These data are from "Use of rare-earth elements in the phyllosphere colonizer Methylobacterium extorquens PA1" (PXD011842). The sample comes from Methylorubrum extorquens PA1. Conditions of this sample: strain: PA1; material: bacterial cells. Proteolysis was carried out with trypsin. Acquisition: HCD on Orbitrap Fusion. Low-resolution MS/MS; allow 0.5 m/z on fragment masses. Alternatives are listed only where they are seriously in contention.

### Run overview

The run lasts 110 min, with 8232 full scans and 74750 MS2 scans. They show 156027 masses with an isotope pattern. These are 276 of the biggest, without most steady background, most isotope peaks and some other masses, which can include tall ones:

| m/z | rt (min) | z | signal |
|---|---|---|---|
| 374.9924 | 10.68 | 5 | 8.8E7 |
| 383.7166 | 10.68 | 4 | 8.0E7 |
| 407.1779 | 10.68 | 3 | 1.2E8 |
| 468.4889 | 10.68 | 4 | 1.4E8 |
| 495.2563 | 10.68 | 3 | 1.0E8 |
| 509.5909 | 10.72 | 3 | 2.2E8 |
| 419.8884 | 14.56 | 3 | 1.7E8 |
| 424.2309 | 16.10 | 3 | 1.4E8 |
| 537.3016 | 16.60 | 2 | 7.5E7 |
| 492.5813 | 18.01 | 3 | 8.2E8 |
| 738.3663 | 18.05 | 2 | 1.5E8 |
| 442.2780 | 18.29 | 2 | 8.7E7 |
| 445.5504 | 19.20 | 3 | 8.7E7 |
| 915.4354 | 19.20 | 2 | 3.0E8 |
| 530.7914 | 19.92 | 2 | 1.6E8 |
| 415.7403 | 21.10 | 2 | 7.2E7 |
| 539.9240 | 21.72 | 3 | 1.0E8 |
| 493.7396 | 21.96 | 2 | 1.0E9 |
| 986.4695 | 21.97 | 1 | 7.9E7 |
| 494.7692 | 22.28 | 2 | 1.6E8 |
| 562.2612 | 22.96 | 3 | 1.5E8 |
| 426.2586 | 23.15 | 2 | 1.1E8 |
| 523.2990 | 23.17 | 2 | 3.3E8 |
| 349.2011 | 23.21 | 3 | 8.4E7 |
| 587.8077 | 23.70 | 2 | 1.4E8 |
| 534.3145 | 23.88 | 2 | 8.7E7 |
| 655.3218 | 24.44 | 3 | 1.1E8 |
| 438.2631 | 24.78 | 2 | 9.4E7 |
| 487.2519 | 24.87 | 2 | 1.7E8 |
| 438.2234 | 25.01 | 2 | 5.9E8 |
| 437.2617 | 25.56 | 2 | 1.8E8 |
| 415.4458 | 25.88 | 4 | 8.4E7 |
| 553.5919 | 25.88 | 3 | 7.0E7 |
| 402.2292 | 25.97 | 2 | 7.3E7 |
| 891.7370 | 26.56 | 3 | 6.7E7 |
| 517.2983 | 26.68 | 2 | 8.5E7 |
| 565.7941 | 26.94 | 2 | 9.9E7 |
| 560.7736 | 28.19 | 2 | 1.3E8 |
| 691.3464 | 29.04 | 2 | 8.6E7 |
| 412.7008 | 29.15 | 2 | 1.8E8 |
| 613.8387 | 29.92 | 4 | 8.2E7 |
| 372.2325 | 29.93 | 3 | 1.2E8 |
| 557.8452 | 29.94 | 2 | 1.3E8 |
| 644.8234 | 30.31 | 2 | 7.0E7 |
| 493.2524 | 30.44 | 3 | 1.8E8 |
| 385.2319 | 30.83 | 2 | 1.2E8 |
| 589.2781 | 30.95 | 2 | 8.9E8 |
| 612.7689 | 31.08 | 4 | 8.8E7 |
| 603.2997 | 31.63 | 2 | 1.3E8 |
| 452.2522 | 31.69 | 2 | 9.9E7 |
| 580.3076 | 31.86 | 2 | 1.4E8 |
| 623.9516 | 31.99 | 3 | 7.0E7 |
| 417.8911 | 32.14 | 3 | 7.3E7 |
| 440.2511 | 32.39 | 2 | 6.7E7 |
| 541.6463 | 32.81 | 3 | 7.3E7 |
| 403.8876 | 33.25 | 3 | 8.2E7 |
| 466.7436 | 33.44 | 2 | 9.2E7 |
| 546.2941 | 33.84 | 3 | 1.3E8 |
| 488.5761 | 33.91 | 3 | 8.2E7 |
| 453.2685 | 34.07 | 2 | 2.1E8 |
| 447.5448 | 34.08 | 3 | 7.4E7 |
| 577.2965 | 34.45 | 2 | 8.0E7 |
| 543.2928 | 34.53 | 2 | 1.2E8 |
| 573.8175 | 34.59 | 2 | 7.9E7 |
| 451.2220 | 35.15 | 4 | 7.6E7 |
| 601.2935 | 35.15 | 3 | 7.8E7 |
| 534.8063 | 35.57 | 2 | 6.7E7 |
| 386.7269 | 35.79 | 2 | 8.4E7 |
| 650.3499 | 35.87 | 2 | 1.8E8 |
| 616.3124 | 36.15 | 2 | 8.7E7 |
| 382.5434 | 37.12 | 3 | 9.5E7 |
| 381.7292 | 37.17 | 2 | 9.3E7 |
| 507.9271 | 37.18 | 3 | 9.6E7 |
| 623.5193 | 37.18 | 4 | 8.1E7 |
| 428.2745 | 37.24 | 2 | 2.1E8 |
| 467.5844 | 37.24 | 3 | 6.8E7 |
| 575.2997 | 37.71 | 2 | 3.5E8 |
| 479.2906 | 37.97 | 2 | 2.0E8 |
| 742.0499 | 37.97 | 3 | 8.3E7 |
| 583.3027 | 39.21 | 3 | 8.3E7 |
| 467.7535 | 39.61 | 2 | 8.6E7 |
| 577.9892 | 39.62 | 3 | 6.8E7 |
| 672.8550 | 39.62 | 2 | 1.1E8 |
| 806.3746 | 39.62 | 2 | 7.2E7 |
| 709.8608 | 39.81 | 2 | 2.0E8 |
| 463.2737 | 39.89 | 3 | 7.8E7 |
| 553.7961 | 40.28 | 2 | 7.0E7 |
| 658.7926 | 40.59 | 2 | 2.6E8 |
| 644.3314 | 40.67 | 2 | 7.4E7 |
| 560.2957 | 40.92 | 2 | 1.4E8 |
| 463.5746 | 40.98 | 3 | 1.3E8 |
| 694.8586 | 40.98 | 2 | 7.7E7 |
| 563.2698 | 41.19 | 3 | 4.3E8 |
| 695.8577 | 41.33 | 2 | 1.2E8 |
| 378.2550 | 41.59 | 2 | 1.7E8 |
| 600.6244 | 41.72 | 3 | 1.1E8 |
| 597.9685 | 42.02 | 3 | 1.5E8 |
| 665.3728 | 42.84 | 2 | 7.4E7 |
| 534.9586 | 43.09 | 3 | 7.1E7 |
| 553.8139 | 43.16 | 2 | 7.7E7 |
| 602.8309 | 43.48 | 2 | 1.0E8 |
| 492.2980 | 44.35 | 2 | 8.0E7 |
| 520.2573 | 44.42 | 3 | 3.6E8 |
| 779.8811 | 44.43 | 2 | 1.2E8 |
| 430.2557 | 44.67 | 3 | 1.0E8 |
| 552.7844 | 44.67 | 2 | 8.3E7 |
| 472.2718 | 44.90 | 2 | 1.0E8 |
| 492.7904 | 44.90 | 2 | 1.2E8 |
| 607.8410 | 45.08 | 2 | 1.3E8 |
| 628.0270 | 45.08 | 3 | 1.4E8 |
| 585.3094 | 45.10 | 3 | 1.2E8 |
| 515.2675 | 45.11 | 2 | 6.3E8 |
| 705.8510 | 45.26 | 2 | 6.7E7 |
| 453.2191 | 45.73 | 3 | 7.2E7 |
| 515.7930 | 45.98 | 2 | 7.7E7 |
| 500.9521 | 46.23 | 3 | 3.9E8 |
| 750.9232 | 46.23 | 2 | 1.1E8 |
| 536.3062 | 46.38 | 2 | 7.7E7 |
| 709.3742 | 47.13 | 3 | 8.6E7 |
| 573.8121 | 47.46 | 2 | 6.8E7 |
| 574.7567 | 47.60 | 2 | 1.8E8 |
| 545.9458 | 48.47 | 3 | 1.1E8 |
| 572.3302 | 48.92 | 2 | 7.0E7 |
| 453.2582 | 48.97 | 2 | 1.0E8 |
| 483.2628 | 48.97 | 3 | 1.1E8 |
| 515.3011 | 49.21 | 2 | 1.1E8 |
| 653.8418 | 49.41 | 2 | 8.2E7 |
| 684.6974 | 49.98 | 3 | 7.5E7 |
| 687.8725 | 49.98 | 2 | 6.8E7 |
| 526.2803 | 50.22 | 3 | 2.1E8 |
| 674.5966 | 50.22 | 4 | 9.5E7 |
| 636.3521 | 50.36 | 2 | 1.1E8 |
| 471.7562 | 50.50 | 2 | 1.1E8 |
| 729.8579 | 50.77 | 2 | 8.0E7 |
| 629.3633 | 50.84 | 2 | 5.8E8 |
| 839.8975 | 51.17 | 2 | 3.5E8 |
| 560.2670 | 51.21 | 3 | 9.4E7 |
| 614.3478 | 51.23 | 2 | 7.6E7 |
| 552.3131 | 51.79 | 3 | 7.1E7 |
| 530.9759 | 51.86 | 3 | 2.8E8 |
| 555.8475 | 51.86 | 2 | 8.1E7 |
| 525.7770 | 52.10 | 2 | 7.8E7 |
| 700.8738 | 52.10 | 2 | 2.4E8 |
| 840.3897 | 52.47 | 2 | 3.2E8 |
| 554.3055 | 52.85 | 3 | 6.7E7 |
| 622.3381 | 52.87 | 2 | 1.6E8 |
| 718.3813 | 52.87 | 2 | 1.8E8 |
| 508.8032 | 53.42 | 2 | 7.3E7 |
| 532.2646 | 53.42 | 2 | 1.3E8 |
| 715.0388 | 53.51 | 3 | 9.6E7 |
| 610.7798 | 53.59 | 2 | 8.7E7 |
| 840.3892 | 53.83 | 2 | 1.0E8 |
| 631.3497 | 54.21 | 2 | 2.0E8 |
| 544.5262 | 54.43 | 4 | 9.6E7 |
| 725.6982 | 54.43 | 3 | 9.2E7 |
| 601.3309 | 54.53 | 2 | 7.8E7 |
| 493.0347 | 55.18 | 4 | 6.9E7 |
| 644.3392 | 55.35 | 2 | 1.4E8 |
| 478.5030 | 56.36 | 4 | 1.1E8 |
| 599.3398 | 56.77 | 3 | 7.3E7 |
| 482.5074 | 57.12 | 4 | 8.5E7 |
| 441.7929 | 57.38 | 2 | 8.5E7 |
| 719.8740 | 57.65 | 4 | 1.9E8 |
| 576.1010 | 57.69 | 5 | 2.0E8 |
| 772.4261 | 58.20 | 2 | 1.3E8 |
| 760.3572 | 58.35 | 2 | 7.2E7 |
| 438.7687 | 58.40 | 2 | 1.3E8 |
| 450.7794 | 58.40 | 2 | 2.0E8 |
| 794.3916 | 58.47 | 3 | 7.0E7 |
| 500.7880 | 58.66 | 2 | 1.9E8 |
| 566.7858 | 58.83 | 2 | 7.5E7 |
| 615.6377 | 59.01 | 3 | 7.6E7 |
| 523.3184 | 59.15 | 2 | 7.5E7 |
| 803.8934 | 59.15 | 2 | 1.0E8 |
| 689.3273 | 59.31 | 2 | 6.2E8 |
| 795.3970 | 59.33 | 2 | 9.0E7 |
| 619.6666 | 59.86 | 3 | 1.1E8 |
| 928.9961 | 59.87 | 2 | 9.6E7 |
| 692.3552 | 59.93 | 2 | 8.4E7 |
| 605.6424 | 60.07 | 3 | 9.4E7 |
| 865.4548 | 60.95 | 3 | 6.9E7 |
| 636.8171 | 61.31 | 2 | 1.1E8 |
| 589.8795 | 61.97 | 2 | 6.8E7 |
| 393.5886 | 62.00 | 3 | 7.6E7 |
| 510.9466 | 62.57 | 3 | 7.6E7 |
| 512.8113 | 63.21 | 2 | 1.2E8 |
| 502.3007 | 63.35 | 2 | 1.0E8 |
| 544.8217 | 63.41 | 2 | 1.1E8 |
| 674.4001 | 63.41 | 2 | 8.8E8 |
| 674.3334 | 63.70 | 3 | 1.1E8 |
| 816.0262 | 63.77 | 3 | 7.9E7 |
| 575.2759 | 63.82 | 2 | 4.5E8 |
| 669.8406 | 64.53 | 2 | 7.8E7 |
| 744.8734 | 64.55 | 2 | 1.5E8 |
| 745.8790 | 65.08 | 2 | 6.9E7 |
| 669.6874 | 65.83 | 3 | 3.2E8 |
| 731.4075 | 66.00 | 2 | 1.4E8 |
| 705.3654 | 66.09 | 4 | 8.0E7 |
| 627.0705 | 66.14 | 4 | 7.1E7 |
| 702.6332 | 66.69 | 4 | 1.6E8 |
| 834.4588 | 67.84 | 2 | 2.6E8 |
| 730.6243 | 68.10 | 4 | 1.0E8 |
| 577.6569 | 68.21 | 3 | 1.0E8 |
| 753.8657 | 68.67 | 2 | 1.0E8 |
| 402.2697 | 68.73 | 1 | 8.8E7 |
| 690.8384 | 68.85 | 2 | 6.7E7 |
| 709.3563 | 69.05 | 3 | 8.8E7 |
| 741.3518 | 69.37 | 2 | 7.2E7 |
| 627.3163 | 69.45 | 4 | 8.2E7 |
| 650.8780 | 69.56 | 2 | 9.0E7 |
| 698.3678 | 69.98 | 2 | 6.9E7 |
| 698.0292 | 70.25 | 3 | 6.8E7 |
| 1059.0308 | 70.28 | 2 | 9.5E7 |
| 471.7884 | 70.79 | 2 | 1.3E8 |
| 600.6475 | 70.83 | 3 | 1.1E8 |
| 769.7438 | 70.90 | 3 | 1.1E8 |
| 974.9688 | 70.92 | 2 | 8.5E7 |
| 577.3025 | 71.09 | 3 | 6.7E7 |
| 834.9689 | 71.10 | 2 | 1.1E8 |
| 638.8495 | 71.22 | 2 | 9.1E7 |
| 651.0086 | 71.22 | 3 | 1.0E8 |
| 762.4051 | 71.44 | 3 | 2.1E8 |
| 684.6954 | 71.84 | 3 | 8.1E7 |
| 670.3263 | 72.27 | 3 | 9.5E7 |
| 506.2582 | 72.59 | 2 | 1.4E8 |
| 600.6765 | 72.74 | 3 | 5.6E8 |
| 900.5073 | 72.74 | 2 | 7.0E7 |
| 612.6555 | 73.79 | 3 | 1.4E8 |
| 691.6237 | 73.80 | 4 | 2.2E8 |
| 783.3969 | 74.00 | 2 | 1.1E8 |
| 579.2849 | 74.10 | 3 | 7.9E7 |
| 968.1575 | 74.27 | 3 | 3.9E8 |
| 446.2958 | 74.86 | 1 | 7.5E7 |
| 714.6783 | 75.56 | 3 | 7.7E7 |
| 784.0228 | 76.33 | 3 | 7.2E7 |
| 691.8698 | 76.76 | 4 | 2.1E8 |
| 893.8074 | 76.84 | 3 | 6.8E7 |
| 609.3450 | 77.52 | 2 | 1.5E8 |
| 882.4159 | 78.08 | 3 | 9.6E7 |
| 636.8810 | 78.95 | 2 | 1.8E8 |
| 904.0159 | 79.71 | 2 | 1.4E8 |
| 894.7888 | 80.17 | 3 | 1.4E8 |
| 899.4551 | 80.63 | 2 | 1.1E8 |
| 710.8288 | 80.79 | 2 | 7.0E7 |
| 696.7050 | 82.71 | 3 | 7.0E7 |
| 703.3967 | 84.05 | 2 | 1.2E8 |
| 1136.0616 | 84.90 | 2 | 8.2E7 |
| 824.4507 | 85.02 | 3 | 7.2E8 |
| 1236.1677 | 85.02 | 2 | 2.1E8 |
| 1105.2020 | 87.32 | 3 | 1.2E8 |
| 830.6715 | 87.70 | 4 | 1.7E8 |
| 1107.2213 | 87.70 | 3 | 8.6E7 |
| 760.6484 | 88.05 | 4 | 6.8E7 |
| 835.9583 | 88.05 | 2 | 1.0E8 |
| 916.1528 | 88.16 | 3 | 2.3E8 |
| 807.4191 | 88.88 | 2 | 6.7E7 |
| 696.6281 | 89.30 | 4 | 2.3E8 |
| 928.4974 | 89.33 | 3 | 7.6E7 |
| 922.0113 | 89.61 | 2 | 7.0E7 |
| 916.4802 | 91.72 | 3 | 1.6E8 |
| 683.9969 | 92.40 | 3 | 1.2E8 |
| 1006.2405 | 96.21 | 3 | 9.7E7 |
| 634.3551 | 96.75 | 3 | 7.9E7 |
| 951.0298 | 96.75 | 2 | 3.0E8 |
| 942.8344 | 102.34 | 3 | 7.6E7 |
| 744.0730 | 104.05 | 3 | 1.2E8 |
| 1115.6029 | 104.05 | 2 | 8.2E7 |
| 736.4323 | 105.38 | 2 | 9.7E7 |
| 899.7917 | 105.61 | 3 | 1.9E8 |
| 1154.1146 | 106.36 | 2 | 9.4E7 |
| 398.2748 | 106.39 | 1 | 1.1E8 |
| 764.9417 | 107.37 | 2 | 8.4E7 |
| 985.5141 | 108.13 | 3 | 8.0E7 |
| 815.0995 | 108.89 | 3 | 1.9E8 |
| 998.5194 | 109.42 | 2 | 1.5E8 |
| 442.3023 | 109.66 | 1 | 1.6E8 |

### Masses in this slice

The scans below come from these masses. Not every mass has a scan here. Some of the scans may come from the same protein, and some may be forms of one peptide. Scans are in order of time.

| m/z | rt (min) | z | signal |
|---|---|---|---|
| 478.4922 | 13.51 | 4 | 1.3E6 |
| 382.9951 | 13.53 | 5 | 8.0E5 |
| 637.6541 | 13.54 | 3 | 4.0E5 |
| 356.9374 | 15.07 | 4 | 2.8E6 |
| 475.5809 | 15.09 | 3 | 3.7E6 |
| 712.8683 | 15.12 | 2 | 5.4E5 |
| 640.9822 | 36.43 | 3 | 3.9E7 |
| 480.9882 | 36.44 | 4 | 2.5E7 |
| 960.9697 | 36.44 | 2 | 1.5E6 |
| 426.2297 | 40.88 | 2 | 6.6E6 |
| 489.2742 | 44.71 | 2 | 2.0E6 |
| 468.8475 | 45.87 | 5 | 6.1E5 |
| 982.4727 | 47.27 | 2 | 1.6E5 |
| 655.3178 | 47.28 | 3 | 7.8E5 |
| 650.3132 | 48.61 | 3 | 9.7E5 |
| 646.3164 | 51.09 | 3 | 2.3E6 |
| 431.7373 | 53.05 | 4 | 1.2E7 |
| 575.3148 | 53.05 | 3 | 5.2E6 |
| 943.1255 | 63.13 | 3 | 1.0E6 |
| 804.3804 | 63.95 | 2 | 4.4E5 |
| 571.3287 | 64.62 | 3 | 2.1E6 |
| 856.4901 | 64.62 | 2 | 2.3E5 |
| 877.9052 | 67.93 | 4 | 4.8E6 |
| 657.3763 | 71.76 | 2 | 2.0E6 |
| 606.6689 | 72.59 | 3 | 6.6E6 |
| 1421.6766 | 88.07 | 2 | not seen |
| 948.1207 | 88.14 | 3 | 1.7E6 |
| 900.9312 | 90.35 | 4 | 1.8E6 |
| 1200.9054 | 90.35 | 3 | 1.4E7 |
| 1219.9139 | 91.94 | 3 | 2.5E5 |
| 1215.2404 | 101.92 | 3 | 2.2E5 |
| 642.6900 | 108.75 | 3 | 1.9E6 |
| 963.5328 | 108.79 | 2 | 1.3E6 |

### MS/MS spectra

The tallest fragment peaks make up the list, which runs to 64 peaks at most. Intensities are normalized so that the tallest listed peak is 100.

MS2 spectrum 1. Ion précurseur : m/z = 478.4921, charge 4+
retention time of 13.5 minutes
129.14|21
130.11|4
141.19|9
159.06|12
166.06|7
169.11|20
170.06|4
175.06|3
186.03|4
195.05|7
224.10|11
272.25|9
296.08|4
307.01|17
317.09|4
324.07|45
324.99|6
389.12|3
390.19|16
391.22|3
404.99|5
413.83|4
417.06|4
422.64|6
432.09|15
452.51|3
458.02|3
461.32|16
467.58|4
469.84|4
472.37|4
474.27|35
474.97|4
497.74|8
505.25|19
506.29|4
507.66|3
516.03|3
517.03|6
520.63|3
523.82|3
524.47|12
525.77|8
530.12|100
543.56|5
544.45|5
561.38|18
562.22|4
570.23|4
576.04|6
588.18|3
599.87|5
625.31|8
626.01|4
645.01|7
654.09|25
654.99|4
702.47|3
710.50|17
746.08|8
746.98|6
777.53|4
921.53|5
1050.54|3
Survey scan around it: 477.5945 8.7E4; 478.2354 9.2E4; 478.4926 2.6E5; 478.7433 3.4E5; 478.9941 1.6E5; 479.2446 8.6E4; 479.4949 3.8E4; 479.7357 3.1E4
Peptide call: WHPAIGKAEGSGSKDGGTR
Certainty: 99%
Source protein: MxaD protein (mxaD, Q49142, Methylorubrum extorquens)
What each peak is:
- y1, 175.06
- y4, 390.19
- y5, 505.25
- y8, 777.53
- y10, 921.53
- y10(2+), 461.32
- y11, 1050.54
- y11(2+), 525.77
- y12(2+), 561.38
- y13(2+), 625.31
- y14(2+), 654.09
- y15(2+), 710.50
- y16(2+), 746.08
- y16(3+), 497.74
- y17(3+), 530.12
- b2, 324.07
- b10(2+), 524.47
- a2, 296.08
- immonium W, 159.06
- y4 13C, 391.22
- y5 13C, 506.29

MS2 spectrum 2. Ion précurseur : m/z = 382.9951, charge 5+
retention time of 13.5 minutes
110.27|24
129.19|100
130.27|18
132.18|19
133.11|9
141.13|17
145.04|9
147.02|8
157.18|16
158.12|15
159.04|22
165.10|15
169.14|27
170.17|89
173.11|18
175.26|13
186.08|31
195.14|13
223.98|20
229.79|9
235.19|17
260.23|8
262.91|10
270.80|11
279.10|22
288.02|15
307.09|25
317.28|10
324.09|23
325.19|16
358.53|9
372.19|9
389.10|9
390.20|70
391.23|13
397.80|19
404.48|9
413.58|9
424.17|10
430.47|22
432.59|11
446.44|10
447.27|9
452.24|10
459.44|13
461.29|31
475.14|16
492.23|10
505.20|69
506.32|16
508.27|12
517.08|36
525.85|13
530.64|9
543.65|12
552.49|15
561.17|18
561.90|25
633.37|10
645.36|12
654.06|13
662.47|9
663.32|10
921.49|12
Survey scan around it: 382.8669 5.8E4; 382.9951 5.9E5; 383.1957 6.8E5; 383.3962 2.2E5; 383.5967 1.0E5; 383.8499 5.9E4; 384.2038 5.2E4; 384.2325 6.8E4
Same neutral mass as scan 1, at another charge and at about the same time. Shared peaks include scan 1's y1, y4, y5, y10, y10(2+), y11(2+), y12(2+) and y14(2+).
Peptide call: WHPAIGKAEGSGSKDGGTR
Certainty: 99%
Source protein: MxaD protein (mxaD, Q49142, Methylorubrum extorquens)
What each peak is:
- y1, 175.26
- y4, 390.20
- y5, 505.20
- y6, 633.37
- y9(2+), 432.59
- y10, 921.49
- y10(2+), 461.29
- y11(2+), 525.85
- y12(2+), 561.17
- y14(2+), 654.06
- b2, 324.09
- b4, 492.23
- b6, 662.47
- y4-18, 372.19
- immonium W, 159.04
- y4 13C, 391.23
- y5 13C, 506.32

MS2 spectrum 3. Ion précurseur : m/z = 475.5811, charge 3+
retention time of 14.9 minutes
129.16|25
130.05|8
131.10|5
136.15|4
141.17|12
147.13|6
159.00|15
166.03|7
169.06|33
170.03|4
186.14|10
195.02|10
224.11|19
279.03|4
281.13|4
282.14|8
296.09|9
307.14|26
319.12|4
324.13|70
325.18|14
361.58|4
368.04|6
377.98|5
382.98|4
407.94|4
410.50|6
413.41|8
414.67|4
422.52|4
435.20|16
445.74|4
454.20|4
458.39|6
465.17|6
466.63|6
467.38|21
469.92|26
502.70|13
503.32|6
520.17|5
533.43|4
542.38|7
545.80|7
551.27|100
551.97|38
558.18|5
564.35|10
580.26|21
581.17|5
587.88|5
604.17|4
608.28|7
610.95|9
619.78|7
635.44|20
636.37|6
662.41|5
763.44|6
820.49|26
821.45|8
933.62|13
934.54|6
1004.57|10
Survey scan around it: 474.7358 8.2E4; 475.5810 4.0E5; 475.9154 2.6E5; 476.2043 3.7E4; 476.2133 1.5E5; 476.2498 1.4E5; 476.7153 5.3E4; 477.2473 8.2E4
Against scan 2, the neutral mass is about 486.22 Da lighter. Shared peaks include that scan's b2 and b6. Moved by the same mass: that scan's y6 to 147.13 (y1 here), y10 to 435.20 (y5 here).
Peptide call: WHPAIGKAEGSGSK
Certainty: 99%
Source protein: MxaD protein (mxaD, Q49142, Methylorubrum extorquens)
What each peak is:
- y1, 147.13
- y5, 435.20
- y6, 564.35
- y7, 635.44
- y8, 763.44
- y9, 820.49
- y10, 933.62
- y10(2+), 467.38
- y11, 1004.57
- y11(2+), 502.70
- y12(2+), 551.27
- b2, 324.13
- b6, 662.41
- y1-18, 129.16
- y13-18(2+), 610.95
- a2, 296.09
- prec-18(3+), 469.92
- y7 13C, 636.37
- y9 13C, 821.45
- y10 13C, 934.54

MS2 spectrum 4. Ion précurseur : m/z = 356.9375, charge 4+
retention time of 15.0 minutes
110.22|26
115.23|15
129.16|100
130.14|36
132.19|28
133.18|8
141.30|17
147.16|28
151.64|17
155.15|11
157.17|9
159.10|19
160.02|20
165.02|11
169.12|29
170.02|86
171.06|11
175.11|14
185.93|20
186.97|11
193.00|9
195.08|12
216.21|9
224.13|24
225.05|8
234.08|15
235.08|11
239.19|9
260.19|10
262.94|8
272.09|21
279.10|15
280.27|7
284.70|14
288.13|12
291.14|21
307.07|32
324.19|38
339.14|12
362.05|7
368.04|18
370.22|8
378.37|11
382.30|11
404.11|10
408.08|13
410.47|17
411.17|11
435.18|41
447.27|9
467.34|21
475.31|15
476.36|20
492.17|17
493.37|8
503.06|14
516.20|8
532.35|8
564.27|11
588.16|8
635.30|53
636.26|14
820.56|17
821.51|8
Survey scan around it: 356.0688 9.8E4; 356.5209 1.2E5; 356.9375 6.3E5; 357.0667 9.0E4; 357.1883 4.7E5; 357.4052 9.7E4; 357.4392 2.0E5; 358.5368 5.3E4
Same neutral mass as scan 3, at another charge and at about the same time. Shared peaks include scan 3's b2, y1, y5, y6, y7, y10(2+) and y11(2+).
Peptide call: WHPAIGKAEGSGSK
Certainty: 99%
Source protein: MxaD protein (mxaD, Q49142, Methylorubrum extorquens)
What each peak is:
- y1, 147.16
- y2, 234.08
- y3, 291.14
- y5, 435.18
- y6, 564.27
- y7, 635.30
- y8(2+), 382.30
- y9(2+), 411.17
- y10(2+), 467.34
- y11(2+), 503.06
- b2, 324.19
- b4, 492.17
- y1-18, 129.16
- immonium H, 110.22
- immonium W, 159.10
- b4 13C, 493.37
- y7 13C, 636.26

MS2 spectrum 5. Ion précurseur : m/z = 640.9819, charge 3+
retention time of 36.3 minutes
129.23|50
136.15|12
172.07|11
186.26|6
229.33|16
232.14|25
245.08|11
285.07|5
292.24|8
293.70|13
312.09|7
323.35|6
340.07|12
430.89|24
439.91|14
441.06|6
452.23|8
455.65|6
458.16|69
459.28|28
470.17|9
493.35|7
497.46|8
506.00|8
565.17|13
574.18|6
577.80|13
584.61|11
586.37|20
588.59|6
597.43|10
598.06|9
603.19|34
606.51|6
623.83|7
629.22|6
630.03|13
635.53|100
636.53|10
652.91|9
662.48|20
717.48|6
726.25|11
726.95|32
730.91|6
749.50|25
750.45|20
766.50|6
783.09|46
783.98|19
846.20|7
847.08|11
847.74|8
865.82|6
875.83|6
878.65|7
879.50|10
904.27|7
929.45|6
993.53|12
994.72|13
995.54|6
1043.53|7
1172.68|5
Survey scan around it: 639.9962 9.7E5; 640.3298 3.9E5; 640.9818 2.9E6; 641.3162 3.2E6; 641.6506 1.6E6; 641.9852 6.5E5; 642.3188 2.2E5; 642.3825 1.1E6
Peptide call: NGGKLEESLDEYKPEGR
Certainty: 99%
Source protein: MxaD protein (mxaD, Q49142, Methylorubrum extorquens)
What each peak is:
- y2, 232.14
- y4, 458.16
- y5, 586.37
- y5(2+), 293.70
- y6, 749.50
- y7, 878.65
- y7(2+), 439.91
- y8, 993.53
- y8(2+), 497.46
- y10(2+), 597.43
- y12(2+), 726.25
- y13(2+), 783.09
- y14(2+), 847.08
- y14(3+), 565.17
- y16(2+), 904.27
- y16(3+), 603.19
- b2, 172.07
- b3, 229.33
- b5, 470.17
- b10, 1043.53
- b11, 1172.68
- y11-18(2+), 652.91
- y12-18(2+), 717.48
- b4-17, 340.07
- b5-18, 452.23
- b11-18(2+), 577.80
- immonium Y, 136.15
- y4 13C, 459.28

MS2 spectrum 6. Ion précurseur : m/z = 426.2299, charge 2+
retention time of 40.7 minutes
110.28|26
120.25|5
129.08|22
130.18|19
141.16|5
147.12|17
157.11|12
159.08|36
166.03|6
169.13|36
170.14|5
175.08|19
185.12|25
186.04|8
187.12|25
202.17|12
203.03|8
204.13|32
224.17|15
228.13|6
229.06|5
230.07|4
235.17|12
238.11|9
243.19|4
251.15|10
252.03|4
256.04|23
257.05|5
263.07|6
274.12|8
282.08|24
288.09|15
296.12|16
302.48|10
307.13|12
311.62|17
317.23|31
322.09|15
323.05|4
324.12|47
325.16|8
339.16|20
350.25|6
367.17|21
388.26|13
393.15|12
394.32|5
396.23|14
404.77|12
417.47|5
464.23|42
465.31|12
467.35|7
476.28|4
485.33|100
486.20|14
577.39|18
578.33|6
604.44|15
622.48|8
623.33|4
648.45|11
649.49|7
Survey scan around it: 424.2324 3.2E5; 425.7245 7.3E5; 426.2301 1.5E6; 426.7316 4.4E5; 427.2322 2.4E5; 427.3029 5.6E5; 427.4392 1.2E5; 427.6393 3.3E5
Peptide call: [+43.0058]-WHPAIGK
Certainty: 90%
Source protein: MxaD protein (mxaD, Q49142, Methylorubrum extorquens)
What each peak is:
- y1, 147.12
- y2, 204.13
- y3, 317.23
- y4, 388.26
- y5, 485.33
- y5(2+), 243.19
- y6, 622.48
- b1, 230.07
- b2, 367.17
- b3, 464.23
- b5, 648.45
- y1-18, 129.08
- y2-17, 187.12
- y5-18, 467.35
- a1, 202.17
- a2, 339.16
- immonium W, 159.08
- b3 13C, 465.31
- y5 13C, 486.20

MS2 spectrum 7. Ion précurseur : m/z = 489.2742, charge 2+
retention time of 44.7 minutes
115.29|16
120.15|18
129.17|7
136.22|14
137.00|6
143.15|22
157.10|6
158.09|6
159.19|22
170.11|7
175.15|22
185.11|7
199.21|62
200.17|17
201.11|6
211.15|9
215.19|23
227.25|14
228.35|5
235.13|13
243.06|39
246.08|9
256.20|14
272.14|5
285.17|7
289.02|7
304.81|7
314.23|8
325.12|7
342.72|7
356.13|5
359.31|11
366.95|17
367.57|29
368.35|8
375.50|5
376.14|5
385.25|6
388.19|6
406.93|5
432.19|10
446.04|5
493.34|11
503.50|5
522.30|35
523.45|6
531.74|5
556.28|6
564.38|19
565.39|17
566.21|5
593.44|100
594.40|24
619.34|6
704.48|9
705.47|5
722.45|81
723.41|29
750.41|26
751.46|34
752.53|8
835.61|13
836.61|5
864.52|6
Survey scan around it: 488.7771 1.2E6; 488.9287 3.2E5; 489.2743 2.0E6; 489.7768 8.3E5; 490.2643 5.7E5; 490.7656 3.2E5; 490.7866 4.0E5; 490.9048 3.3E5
Peptide call: AAIEAYIAR
Certainty: 99%
Source protein: Putative protease (TK0001_2476, A0A2N9AP08, Methylorubrum extorquens)
What each peak is:
- y1, 175.15
- y2, 246.08
- y3, 359.31
- y4, 522.30
- y5, 593.44
- y6, 722.45
- y7, 835.61
- b2, 143.15
- b3, 256.20
- b4, 385.25
- b6, 619.34
- y1-18, 157.10
- a7 or y6-18, 704.48
- immonium Y, 136.22
- y4 13C, 523.45
- y5 13C, 594.40
- y6 13C, 723.41
- y7 13C, 836.61

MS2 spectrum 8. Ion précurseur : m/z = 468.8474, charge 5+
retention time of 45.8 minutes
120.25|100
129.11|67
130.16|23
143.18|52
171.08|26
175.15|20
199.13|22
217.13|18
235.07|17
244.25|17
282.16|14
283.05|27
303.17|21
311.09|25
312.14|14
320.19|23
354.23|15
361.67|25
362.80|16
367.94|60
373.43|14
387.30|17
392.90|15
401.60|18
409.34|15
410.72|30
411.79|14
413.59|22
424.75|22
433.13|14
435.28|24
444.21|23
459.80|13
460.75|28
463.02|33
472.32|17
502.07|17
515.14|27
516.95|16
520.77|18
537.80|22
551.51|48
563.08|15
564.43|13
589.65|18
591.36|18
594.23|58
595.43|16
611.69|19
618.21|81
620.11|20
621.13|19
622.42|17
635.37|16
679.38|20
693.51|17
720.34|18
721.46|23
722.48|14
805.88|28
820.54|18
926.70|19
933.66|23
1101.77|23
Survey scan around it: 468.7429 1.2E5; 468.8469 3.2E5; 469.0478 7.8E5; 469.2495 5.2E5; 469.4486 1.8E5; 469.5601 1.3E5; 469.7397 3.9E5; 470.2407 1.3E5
Against scan 3, this peptide measures about 915.48 Da heavier. Recurring here: scan 3's y5, y6, y7, y9, y10 and y12(2+).
Peptide call: VAGDFAGIGKWHPAIGKAEGSGSK
Certainty: 90%
Source protein: MxaD protein (mxaD, Q49142, Methylorubrum extorquens)
What each peak is:
- y5, 435.28
- y6, 564.43
- y7, 635.37
- y9, 820.54
- y9(2+), 410.72
- y10, 933.66
- y12, 1101.77
- y12(2+), 551.51
- y12(3+), 367.94
- y13(2+), 620.11
- y16(2+), 805.88
- y18(3+), 594.23
- b2, 171.08
- b7, 618.21
- y1-18, 129.11
- y2-17, 217.13
- b5-18, 472.32
- a2, 143.18
- immonium F, 120.25

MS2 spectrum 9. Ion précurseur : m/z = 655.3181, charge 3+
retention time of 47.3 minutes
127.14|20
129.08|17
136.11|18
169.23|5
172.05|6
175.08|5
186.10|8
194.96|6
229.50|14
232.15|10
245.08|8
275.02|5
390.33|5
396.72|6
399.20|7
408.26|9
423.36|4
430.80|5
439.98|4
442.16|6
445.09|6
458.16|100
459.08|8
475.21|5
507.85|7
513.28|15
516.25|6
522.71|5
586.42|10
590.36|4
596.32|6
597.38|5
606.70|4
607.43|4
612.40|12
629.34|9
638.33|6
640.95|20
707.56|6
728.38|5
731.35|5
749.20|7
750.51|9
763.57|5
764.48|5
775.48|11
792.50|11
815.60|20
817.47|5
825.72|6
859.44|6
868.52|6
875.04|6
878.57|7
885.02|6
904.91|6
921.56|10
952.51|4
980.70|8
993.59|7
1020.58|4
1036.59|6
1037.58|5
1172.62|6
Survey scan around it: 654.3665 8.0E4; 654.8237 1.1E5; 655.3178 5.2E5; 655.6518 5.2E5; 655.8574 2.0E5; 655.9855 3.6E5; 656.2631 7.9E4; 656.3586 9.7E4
Relative to scan 5, the neutral mass is about 43.01 Da heavier. The peaks in common include that scan's b2, b11, y2 and y4. Shifted by that mass, divided by the ion's charge: that scan's y5 to 629.34, y6 to 792.50, y7 to 921.56, y8 to 1036.59, y14(2+) to 868.52.
Peptide call: NGGKLEESLDEYK[+43.0058]PEGR
Certainty: 90%
Source protein: MxaD protein (mxaD, Q49142, Methylorubrum extorquens)
What each peak is:
- y1, 175.08
- y2, 232.15
- y4, 458.16
- y5, 629.34
- y6, 792.50
- y7, 921.56
- y8, 1036.59
- y14(2+), 868.52
- b2, 172.05
- b7, 728.38
- b8, 815.60
- b8(2+), 408.26
- b11, 1172.62
- y5-17, 612.40
- y6-17, 775.48
- b10-18(2+), 513.28
- immonium Y, 136.11
- y4 13C, 459.08

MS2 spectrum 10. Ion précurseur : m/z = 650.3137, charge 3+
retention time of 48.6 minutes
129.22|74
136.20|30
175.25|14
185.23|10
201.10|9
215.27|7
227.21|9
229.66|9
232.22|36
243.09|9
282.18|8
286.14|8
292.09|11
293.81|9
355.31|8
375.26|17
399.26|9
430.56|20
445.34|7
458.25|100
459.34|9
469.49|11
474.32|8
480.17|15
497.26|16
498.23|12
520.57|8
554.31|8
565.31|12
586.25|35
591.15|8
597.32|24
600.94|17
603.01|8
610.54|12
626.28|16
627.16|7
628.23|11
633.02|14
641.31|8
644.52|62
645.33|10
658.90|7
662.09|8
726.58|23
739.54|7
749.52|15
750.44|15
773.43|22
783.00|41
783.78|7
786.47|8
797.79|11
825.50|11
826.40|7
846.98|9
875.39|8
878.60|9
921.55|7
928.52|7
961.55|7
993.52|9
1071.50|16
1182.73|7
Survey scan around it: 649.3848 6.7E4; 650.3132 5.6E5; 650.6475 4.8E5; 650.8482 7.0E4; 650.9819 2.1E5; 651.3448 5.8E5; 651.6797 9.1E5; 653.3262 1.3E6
Relative to scan 5, the neutral mass is about 28.00 Da heavier. Recurring here: scan 5's y8, y8(2+), y10(2+), y12(2+), y13(2+), y14(2+), y14(3+) and y16(3+). Moved by the same mass: that scan's b10 to 1071.50.
Peptide call: [+27.9949]-NGGKLEESLDEYKPEGR
Certainty: 85%
Source protein: MxaD protein (mxaD, Q49142, Methylorubrum extorquens)
What each peak is:
- y1, 175.25
- y2, 232.22
- y4, 458.25
- y4(2+), 229.66
- y5, 586.25
- y5(2+), 293.81
- y6, 749.52
- y6(2+), 375.26
- y7, 878.60
- y8, 993.52
- y8(2+), 497.26
- y10(2+), 597.32
- y11(2+), 662.09
- y12(2+), 726.58
- y13(2+), 783.00
- y14(2+), 846.98
- y14(3+), 565.31
- y15(2+), 875.39
- y16(3+), 603.01
- b3(2+), 129.22
- b10, 1071.50
- b11(2+), 600.94
- y2-17, 215.27
- b5-18, 480.17
- prec-18(3+), 644.52
- immonium Y, 136.20
- y4 13C, 459.34

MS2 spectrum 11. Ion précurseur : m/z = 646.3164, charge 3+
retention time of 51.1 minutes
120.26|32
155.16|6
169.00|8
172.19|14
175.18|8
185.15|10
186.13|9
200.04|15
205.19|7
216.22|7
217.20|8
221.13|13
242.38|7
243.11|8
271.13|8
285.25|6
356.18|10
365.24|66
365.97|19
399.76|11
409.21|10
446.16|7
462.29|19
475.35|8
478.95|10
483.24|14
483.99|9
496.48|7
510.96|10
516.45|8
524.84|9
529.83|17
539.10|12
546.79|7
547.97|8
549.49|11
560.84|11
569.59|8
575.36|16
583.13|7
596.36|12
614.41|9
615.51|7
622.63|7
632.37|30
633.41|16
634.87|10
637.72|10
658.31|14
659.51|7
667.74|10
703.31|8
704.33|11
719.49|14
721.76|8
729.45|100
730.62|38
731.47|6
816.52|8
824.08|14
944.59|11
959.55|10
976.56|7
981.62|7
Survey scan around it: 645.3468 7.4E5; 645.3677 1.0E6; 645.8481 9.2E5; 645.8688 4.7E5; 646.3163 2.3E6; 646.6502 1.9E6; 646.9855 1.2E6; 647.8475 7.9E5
Peptide call: MNQHFSTFGASPGLTVSR
Certainty: 99%
Source protein: Putative protease (TK0001_2476, A0A2N9AP08, Methylorubrum extorquens)
What each peak is:
- y1, 175.18
- y4, 462.29
- y5, 575.36
- y6, 632.37
- y7, 729.45
- y7(2+), 365.24
- y8, 816.52
- y10, 944.59
- y11(2+), 546.79
- b5, 658.31
- y6-18, 614.41
- b3-18, 356.18
- a4, 483.24
- immonium F, 120.26
- y6 13C, 633.41
- b5 13C, 659.51
- y7 13C, 730.62

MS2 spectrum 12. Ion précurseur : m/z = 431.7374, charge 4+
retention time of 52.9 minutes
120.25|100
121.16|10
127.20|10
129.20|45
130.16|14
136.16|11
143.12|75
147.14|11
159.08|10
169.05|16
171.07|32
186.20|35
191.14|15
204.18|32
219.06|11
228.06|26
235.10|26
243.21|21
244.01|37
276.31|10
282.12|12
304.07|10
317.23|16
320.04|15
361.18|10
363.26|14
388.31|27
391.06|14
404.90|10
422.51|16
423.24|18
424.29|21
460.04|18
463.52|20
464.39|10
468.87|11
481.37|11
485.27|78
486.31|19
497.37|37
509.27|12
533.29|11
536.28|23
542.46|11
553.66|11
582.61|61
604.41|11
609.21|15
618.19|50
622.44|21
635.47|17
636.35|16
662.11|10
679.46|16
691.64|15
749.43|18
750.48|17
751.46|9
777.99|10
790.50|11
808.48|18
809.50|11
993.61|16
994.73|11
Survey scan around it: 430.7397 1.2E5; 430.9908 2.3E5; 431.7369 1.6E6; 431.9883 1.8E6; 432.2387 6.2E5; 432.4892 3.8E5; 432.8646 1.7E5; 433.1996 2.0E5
Compared with scan 8, this peptide measures about 616.28 Da lighter. The peaks in common include scan 8's b2. Shifted by that mass, divided by the ion's charge: scan 8's y9 to 204.18 (y2 here), y10 to 317.23 (y3 here), y12 to 485.27 (y5 here), y12(2+) to 243.21 (y5(2+) here), y16(2+) to 497.37 (y9(2+) here).
Peptide call: VAGDFAGIGKWHPAIGK
Certainty: 99%
Source protein: MxaD protein (mxaD, Q49142, Methylorubrum extorquens)
What each peak is:
- y1, 147.14
- y2, 204.18
- y3, 317.23
- y4, 388.31
- y5, 485.27
- y5(2+), 243.21
- y6, 622.44
- y7, 808.48
- y7(2+), 404.90
- y8(2+), 468.87
- y9, 993.61
- y9(2+), 497.37
- y11(2+), 582.61
- y13(2+), 691.64
- b2, 171.07
- b3, 228.06
- y1-18, 129.20
- y2-18, 186.20
- y6-18, 604.41
- y7-18, 790.50
- a2, 143.12
- b7 or y12(2+), 618.19
- immonium F, 120.25
- immonium W, 159.08
- y5 13C, 486.31
- y7 13C, 809.50
- y9 13C, 994.73

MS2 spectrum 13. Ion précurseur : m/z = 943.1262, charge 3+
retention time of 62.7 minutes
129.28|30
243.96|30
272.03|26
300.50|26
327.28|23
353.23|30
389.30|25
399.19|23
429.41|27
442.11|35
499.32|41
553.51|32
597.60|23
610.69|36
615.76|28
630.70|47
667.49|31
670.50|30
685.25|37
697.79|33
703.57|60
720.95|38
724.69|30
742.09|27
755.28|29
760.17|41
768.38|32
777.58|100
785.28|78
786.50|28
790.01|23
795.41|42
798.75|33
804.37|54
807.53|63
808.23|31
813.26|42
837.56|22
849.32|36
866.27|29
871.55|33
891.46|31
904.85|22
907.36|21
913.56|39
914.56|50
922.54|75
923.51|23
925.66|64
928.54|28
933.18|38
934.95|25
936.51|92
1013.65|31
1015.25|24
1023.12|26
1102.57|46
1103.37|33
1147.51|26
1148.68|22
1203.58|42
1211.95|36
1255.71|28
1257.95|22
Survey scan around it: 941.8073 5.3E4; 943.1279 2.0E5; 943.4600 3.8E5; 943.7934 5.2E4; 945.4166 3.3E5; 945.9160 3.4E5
Peptide call: KIAEDIENVGGEINAATSTESTSYTAR
Certainty: 99%
Source protein: Putative protease (TK0001_2476, A0A2N9AP08, Methylorubrum extorquens)
What each peak is:
- y7, 785.28
- y8, 914.56
- y10, 1102.57
- y11, 1203.58
- y20(2+), 1015.25
- y24(2+), 1257.95
- b6, 670.50
- b8, 913.56
- b12, 1255.71
- b13(2+), 685.25
- b14(2+), 742.09
- b15(2+), 777.58
- b16(2+), 813.26
- b18(2+), 907.36
- y10 13C, 1103.37

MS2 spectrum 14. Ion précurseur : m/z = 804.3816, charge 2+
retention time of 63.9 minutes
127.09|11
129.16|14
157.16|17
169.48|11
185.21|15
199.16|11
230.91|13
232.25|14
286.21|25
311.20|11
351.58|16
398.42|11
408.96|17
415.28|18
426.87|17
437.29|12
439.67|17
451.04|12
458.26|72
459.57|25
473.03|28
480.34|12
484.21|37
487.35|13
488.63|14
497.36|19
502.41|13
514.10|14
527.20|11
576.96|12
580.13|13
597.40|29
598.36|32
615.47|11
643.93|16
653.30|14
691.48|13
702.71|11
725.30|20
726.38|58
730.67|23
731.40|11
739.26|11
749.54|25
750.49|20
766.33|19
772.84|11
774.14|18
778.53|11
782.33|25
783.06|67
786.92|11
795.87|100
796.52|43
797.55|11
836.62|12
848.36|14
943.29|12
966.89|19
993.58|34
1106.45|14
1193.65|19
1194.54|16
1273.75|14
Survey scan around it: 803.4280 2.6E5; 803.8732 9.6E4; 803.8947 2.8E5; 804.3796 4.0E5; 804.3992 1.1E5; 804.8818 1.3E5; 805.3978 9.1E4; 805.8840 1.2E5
Compared with scan 5, this peptide measures about 313.18 Da lighter. Shared peaks include scan 5's y2, y4, y6, y8, y8(2+) and y12(2+). Shifted by that mass: scan 5's b5 to 157.16 (b1 here).
Peptide call: [+43.0058]-LEESLDEYKPEGR
Certainty: 90%
Source protein: MxaD protein (mxaD, Q49142, Methylorubrum extorquens)
What each peak is:
- y2, 232.25
- y4, 458.26
- y6, 749.54
- y8, 993.58
- y8(2+), 497.36
- y10, 1193.65
- y12(2+), 726.38
- b1, 157.16
- b2, 286.21
- b3, 415.28
- b4, 502.41
- b5, 615.47
- b4-18, 484.21
- b5-18, 597.40
- a1, 129.16
- prec-18(2+), 795.87
- y10 13C, 1194.54

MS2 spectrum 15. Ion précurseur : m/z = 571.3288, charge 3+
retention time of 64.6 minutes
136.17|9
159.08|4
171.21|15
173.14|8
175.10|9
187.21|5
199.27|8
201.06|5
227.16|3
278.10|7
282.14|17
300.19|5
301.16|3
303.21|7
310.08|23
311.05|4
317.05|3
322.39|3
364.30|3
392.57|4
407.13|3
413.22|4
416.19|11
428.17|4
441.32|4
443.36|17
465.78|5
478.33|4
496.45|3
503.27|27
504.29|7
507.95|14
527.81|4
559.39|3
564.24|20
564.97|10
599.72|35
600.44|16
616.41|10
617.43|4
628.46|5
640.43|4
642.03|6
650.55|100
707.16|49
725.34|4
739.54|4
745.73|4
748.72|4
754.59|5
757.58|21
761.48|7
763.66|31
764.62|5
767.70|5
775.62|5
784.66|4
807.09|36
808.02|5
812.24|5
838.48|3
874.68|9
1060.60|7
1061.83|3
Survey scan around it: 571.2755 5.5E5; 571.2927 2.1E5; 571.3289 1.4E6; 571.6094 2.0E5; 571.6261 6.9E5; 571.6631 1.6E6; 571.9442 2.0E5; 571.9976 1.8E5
Peptide call: VSLLTALETPGGRIER
Certainty: 99%
Source protein: Putative protease (TK0001_2476, A0A2N9AP08, Methylorubrum extorquens)
What each peak is:
- y1, 175.10
- y8(2+), 443.36
- y9(2+), 507.95
- y10(2+), 564.24
- y11(2+), 599.72
- y12(2+), 650.55
- y13(2+), 707.16
- y14(2+), 763.66
- y15(2+), 807.09
- b2, 187.21
- b3, 300.19
- b4, 413.22
- b3-18, 282.14
- a2, 159.08

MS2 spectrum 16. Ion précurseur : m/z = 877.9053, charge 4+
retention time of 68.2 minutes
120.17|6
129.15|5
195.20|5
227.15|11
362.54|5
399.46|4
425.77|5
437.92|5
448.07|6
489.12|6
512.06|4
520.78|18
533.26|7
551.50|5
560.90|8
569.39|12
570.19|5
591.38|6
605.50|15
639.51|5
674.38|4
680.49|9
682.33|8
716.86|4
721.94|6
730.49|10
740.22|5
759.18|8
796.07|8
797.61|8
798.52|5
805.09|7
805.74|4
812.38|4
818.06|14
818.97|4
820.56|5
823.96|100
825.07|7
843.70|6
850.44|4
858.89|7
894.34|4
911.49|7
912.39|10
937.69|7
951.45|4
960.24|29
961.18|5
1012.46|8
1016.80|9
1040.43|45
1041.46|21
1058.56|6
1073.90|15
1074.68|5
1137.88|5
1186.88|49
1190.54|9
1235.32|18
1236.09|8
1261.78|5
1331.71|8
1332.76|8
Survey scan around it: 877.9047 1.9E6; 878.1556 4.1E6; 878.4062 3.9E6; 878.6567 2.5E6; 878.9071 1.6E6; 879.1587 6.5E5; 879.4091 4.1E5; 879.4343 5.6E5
Peptide call: FYRGDTGNEPPENLSDEAGKAAMNTYFSEGLK
Certainty: 99%
Source protein: MxaD protein (mxaD, Q49142, Methylorubrum extorquens)
What each peak is:
- y5, 533.26
- y6, 680.49
- y7, 843.70
- y9, 1058.56
- y12, 1331.71
- y18(2+), 960.24
- y20(2+), 1073.90
- y22(2+), 1186.88
- y23(2+), 1235.32
- y23(3+), 823.96
- b5, 639.51
- b7, 797.61
- b7(2+), 399.46
- b8, 911.49
- b9, 1040.43
- b9(2+), 520.78
- b10(2+), 569.39
- b12(2+), 682.33
- b14(2+), 796.07
- y1-18, 129.15
- y17-18(3+), 605.50
- y13(2+) or b13-18(2+), 730.49
- b23(3+) or y23-18(3+), 818.06
- y19(2+) or b19-18(2+), 1016.80
- b9 13C, 1041.46

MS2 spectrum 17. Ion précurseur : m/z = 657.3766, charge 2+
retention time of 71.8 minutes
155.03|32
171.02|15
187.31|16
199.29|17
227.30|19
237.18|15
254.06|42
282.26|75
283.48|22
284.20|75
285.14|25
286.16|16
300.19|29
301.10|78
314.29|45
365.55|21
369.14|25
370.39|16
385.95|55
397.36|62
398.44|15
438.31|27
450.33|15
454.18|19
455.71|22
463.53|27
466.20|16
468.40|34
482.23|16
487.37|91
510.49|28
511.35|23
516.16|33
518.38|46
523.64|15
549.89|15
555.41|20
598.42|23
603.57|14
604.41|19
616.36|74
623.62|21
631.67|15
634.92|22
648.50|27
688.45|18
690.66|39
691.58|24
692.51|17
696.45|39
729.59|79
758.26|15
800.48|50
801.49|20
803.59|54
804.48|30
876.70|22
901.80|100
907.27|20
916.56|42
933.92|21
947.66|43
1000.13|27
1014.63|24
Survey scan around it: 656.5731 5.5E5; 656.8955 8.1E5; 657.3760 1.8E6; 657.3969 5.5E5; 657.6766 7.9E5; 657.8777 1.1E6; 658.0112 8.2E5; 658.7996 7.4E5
Peptide call: VSLLTALETPGGR
Certainty: 99%
Source protein: Putative protease (TK0001_2476, A0A2N9AP08, Methylorubrum extorquens)
What each peak is:
- y5, 487.37
- y6, 616.36
- y7, 729.59
- y8, 800.48
- y9, 901.80
- y10, 1014.63
- b2, 187.31
- b3, 300.19
- y4-17, 369.14
- b3-18, 282.26
- prec-18(2+), 648.50
- y8 13C, 801.49

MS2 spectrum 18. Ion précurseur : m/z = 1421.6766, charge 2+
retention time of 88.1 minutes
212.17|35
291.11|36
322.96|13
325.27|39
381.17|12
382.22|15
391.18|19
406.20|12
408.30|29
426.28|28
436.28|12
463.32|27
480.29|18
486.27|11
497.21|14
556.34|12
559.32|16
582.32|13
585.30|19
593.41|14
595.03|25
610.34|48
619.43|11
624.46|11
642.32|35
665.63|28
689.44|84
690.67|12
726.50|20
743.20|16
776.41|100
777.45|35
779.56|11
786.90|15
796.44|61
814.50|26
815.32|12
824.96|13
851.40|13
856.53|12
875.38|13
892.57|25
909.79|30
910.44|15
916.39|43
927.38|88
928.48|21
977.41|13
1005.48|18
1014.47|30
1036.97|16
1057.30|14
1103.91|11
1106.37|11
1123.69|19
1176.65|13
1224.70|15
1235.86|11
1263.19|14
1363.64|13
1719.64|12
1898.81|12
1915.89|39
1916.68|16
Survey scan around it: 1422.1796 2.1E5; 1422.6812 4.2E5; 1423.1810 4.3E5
Peptide call: MGEPNLTALPVSSYSATFTVSPEGDGSK
Certainty: 99%
Source protein: MxaD protein (mxaD, Q49142, Methylorubrum extorquens)
What each peak is:
- y3, 291.11
- y4, 406.20
- y5, 463.32
- y7, 689.44
- y8, 776.41
- y9, 875.38
- y12, 1224.70
- y19, 1915.89
- y25(2+), 1263.19
- b6, 642.32
- b8, 814.50
- b9, 927.38
- b6-18, 624.46
- b7-17, 726.50
- b8-18, 796.44
- b9-17, 910.44
- b11 or y11, 1123.69
- y8 13C, 777.45
- b8 13C, 815.32
- b9 13C, 928.48

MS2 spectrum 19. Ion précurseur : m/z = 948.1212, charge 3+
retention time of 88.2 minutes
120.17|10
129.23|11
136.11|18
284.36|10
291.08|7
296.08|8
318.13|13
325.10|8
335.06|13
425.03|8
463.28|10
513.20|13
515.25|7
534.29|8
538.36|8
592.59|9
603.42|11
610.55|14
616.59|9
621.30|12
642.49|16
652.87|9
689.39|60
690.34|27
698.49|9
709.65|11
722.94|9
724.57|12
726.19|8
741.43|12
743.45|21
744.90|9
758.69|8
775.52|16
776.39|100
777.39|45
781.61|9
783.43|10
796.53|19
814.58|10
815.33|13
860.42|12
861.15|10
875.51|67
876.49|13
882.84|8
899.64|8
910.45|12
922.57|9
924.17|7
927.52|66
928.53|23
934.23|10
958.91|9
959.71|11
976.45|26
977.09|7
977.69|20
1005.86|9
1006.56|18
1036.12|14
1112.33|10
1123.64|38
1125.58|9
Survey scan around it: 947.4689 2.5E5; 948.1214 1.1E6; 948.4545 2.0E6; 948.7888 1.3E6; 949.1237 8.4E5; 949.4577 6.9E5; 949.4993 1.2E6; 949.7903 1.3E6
Same neutral mass as scan 18, in a different charge state and at about the same time. Recurring here: that scan's b6, b8, b9, y3, y5, y7, y8 and y9.
Peptide call: MGEPNLTALPVSSYSATFTVSPEGDGSK
Certainty: 90%
Source protein: MxaD protein (mxaD, Q49142, Methylorubrum extorquens)
What each peak is:
- y3, 291.08
- y5, 463.28
- y7, 689.39
- y8, 776.39
- y9, 875.51
- y10, 976.45
- b3, 318.13
- b6, 642.49
- b7, 743.45
- b8, 814.58
- b9, 927.52
- b18(2+), 934.23
- b8-18, 796.53
- y17(2+) or b17(2+), 860.42
- b11 or y11, 1123.64
- immonium F, 120.17
- immonium Y, 136.11
- y7 13C, 690.34
- y8 13C, 777.39
- y9 13C, 876.49
- b9 13C, 928.53

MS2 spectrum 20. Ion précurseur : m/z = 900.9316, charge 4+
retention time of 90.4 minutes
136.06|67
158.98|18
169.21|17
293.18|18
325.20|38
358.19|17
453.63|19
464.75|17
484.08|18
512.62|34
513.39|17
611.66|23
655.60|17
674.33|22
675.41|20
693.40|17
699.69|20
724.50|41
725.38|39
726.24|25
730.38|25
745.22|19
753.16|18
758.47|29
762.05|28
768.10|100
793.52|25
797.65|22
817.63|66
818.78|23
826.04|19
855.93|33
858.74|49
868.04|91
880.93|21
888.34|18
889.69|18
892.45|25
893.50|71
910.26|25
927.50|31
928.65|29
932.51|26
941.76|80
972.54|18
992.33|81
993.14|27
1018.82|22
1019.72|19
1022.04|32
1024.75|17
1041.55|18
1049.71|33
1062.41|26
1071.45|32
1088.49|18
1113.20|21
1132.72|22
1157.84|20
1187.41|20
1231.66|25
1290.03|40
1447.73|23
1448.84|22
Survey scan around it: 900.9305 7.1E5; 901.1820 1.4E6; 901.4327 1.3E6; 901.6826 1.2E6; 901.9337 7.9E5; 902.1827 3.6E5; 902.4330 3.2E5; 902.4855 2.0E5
Against scan 19, this peptide measures about 758.36 Da heavier. Recurring here: scan 19's b9. Moved by the same mass: scan 19's y3 to 1049.71 (y9 here), y7 to 1447.73 (y13 here).
Peptide call: MGEPNLTALPVSSYSATFTVSPEGDGSKVEWMGR
Certainty: 90%
Source protein: MxaD protein (mxaD, Q49142, Methylorubrum extorquens)
What each peak is:
- y9, 1049.71
- y11(2+), 611.66
- y13, 1447.73
- y13(2+), 724.50
- y14(2+), 768.10
- y15(2+), 817.63
- y16(2+), 868.04
- y17(2+), 941.76
- y20(2+), 1071.45
- y25(3+), 892.45
- b9, 927.50
- y17-18(2+), 932.51
- y18(2+) or y8, 992.33
- immonium Y, 136.06
- immonium W, 158.98
- y13 13C, 1448.84

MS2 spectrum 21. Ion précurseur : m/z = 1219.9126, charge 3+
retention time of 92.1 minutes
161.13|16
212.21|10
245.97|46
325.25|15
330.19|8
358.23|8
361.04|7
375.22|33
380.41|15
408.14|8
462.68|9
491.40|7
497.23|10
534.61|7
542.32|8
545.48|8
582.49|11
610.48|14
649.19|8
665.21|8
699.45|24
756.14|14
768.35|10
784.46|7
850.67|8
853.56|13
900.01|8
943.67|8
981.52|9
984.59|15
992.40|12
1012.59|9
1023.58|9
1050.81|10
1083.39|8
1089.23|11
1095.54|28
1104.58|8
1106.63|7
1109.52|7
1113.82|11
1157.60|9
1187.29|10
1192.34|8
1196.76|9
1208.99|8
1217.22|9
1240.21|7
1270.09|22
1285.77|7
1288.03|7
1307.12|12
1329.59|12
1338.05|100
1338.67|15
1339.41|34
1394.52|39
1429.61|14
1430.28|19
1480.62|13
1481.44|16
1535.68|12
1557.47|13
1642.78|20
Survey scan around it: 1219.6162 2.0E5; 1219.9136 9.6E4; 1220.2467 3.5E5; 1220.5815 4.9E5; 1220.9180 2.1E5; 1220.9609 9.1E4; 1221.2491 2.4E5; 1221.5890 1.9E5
Peptide call: [+57.0215]-MGEPNLTALPVSSYSATFTVSPEGDGSKVEWMGR
Certainty: 40%
Source protein: MxaD protein (mxaD, Q49142, Methylorubrum extorquens), if the peptide is right
What each peak is:
- y25(2+), 1338.05
- y26(2+), 1394.52
- y28(2+), 1480.62
- y31(2+), 1642.78
- y31(3+), 1095.54
- y33(3+), 1157.60
- b2, 245.97
- b3, 375.22
- b6, 699.45
- b9, 984.59
- y22-18(2+), 1187.29
- b8-18, 853.56
- a1, 161.13
- y8 or y18(2+), 992.40
- y27(2+) or y13-18, 1429.61

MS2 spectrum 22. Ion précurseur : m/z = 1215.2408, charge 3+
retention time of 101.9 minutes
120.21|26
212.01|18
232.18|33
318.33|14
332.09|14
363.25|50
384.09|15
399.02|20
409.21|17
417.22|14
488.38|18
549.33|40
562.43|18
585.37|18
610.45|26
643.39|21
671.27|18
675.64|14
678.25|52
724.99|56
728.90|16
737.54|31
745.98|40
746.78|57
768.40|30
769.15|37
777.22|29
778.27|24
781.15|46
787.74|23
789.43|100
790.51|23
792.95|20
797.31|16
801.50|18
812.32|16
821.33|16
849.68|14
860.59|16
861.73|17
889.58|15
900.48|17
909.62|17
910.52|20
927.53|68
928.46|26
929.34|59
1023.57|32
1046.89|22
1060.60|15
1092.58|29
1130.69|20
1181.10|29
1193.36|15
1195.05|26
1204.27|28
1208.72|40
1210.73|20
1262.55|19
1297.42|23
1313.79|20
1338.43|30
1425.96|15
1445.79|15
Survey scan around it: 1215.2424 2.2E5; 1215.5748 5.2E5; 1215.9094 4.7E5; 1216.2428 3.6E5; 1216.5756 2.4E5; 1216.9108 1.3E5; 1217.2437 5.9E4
Peptide call: MGEPNLTALPVSSYSATFTVSPEGDGSK[+43.0058]VEWMGR
Certainty: 40%
Source protein: MxaD protein (mxaD, Q49142, Methylorubrum extorquens), if the peptide is right
What each peak is:
- y2, 232.18
- y3, 363.25
- y4, 549.33
- y5, 678.25
- y9, 1092.58
- y13(2+), 745.98
- y14(2+), 789.43
- y16(2+), 889.58
- y20(3+), 728.90
- y22(3+), 812.32
- b9, 927.53
- b12, 1210.73
- b17(2+), 860.59
- b8-17, 797.31
- b9-17, 910.52
- immonium F, 120.21
- b9 13C, 928.46

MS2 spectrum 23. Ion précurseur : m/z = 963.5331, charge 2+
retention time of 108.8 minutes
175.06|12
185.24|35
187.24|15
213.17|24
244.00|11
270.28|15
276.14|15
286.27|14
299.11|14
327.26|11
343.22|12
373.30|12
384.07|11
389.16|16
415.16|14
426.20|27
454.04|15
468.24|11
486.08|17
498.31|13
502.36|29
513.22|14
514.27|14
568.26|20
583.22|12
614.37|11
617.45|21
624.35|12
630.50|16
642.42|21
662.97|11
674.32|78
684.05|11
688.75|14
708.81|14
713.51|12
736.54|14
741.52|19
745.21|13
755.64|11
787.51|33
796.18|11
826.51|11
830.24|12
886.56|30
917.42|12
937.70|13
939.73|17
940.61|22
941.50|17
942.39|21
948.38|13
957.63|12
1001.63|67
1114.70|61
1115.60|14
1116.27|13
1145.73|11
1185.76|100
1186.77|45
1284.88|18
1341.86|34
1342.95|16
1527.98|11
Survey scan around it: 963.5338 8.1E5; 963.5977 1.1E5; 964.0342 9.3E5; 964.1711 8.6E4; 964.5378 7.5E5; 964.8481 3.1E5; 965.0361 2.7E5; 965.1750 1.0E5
Peptide call: VLGEDAGVALDVLGDILTR
Certainty: 99%
Source protein: Putative protease (TK0001_2476, A0A2N9AP08, Methylorubrum extorquens)
What each peak is:
- y1, 175.06
- y2, 276.14
- y3, 389.16
- y4, 502.36
- y5, 617.45
- y6, 674.32
- y7, 787.51
- y8, 886.56
- y9, 1001.63
- y10, 1114.70
- y11, 1185.76
- y12, 1284.88
- y13, 1341.86
- y15, 1527.98
- b2, 213.17
- b3, 270.28
- b5, 514.27
- b7, 642.42
- b8, 741.52
- b7-18, 624.35
- a2, 185.24
- a7, 614.37
- a8, 713.51
- y10 13C, 1115.60
- y11 13C, 1186.77
- y13 13C, 1342.95

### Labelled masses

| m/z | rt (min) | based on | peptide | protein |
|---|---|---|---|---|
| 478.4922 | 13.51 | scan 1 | WHPAIGKAEGSGSKDGGTR | mxaD |
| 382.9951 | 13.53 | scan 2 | WHPAIGKAEGSGSKDGGTR | mxaD |
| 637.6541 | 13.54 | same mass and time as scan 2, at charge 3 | WHPAIGKAEGSGSKDGGTR | mxaD |
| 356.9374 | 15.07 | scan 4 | WHPAIGKAEGSGSK | mxaD |
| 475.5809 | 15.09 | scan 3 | WHPAIGKAEGSGSK | mxaD |
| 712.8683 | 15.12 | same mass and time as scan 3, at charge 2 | WHPAIGKAEGSGSK | mxaD |
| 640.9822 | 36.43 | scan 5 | NGGKLEESLDEYKPEGR | mxaD |
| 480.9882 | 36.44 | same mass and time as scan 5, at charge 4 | NGGKLEESLDEYKPEGR | mxaD |
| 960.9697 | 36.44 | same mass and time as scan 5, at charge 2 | NGGKLEESLDEYKPEGR | mxaD |
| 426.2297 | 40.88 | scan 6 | [+43.0058]-WHPAIGK | mxaD |
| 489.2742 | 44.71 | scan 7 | AAIEAYIAR | Putative protease (A0A2N9AP08) |
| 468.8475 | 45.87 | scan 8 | VAGDFAGIGKWHPAIGKAEGSGSK | mxaD |
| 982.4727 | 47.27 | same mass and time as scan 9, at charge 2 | NGGKLEESLDEYK[+43.0058]PEGR | mxaD |
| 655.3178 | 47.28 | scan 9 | NGGKLEESLDEYK[+43.0058]PEGR | mxaD |
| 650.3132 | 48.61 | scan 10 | [+27.9949]-NGGKLEESLDEYKPEGR | mxaD |
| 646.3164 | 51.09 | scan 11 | MNQHFSTFGASPGLTVSR | Putative protease (A0A2N9AP08) |
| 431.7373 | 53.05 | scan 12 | VAGDFAGIGKWHPAIGK | mxaD |
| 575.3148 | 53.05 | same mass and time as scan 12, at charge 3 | VAGDFAGIGKWHPAIGK | mxaD |
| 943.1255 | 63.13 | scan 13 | KIAEDIENVGGEINAATSTESTSYTAR | Putative protease (A0A2N9AP08) |
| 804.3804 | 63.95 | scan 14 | [+43.0058]-LEESLDEYKPEGR | mxaD |
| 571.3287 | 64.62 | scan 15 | VSLLTALETPGGRIER | Putative protease (A0A2N9AP08) |
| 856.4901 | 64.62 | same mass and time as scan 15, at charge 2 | VSLLTALETPGGRIER | Putative protease (A0A2N9AP08) |
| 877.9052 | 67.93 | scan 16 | FYRGDTGNEPPENLSDEAGKAAMNTYFSEGLK | mxaD |
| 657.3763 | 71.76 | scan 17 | VSLLTALETPGGR | Putative protease (A0A2N9AP08) |
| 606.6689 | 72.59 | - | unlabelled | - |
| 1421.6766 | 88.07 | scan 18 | MGEPNLTALPVSSYSATFTVSPEGDGSK | mxaD |
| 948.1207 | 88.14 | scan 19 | MGEPNLTALPVSSYSATFTVSPEGDGSK | mxaD |
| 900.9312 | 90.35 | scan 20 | MGEPNLTALPVSSYSATFTVSPEGDGSKVEWMGR | mxaD |
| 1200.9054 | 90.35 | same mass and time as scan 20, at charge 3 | MGEPNLTALPVSSYSATFTVSPEGDGSKVEWMGR | mxaD |
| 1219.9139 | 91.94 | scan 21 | [+57.0215]-MGEPNLTALPVSSYSATFTVSPEGDGSKVEWMGR (only a guess) | mxaD, if the peptide is right |
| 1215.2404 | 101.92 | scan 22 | MGEPNLTALPVSSYSATFTVSPEGDGSK[+43.0058]VEWMGR (only a guess) | mxaD, if the peptide is right |
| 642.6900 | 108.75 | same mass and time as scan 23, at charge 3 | VLGEDAGVALDVLGDILTR | Putative protease (A0A2N9AP08) |
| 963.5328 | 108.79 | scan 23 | VLGEDAGVALDVLGDILTR | Putative protease (A0A2N9AP08) |

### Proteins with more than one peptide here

- Scans 1, 2, 3, 4, 5, 6, 8, 9, 10, 12, 14, 16, 18, 19 and 20: 10 peptides of MxaD protein (mxaD, Q49142, Methylorubrum extorquens). These scans cover residues 43-71, 77-93 and 99-164 of its 176 residues. Scans 21 and 22 may belong here too.
- Scans 7, 11, 13, 15, 17 and 23: 6 peptides of Putative protease (TK0001_2476, A0A2N9AP08, Methylorubrum extorquens). These scans cover residues 1-18, 75-120, 181-189 and 351-366 of its 431 residues.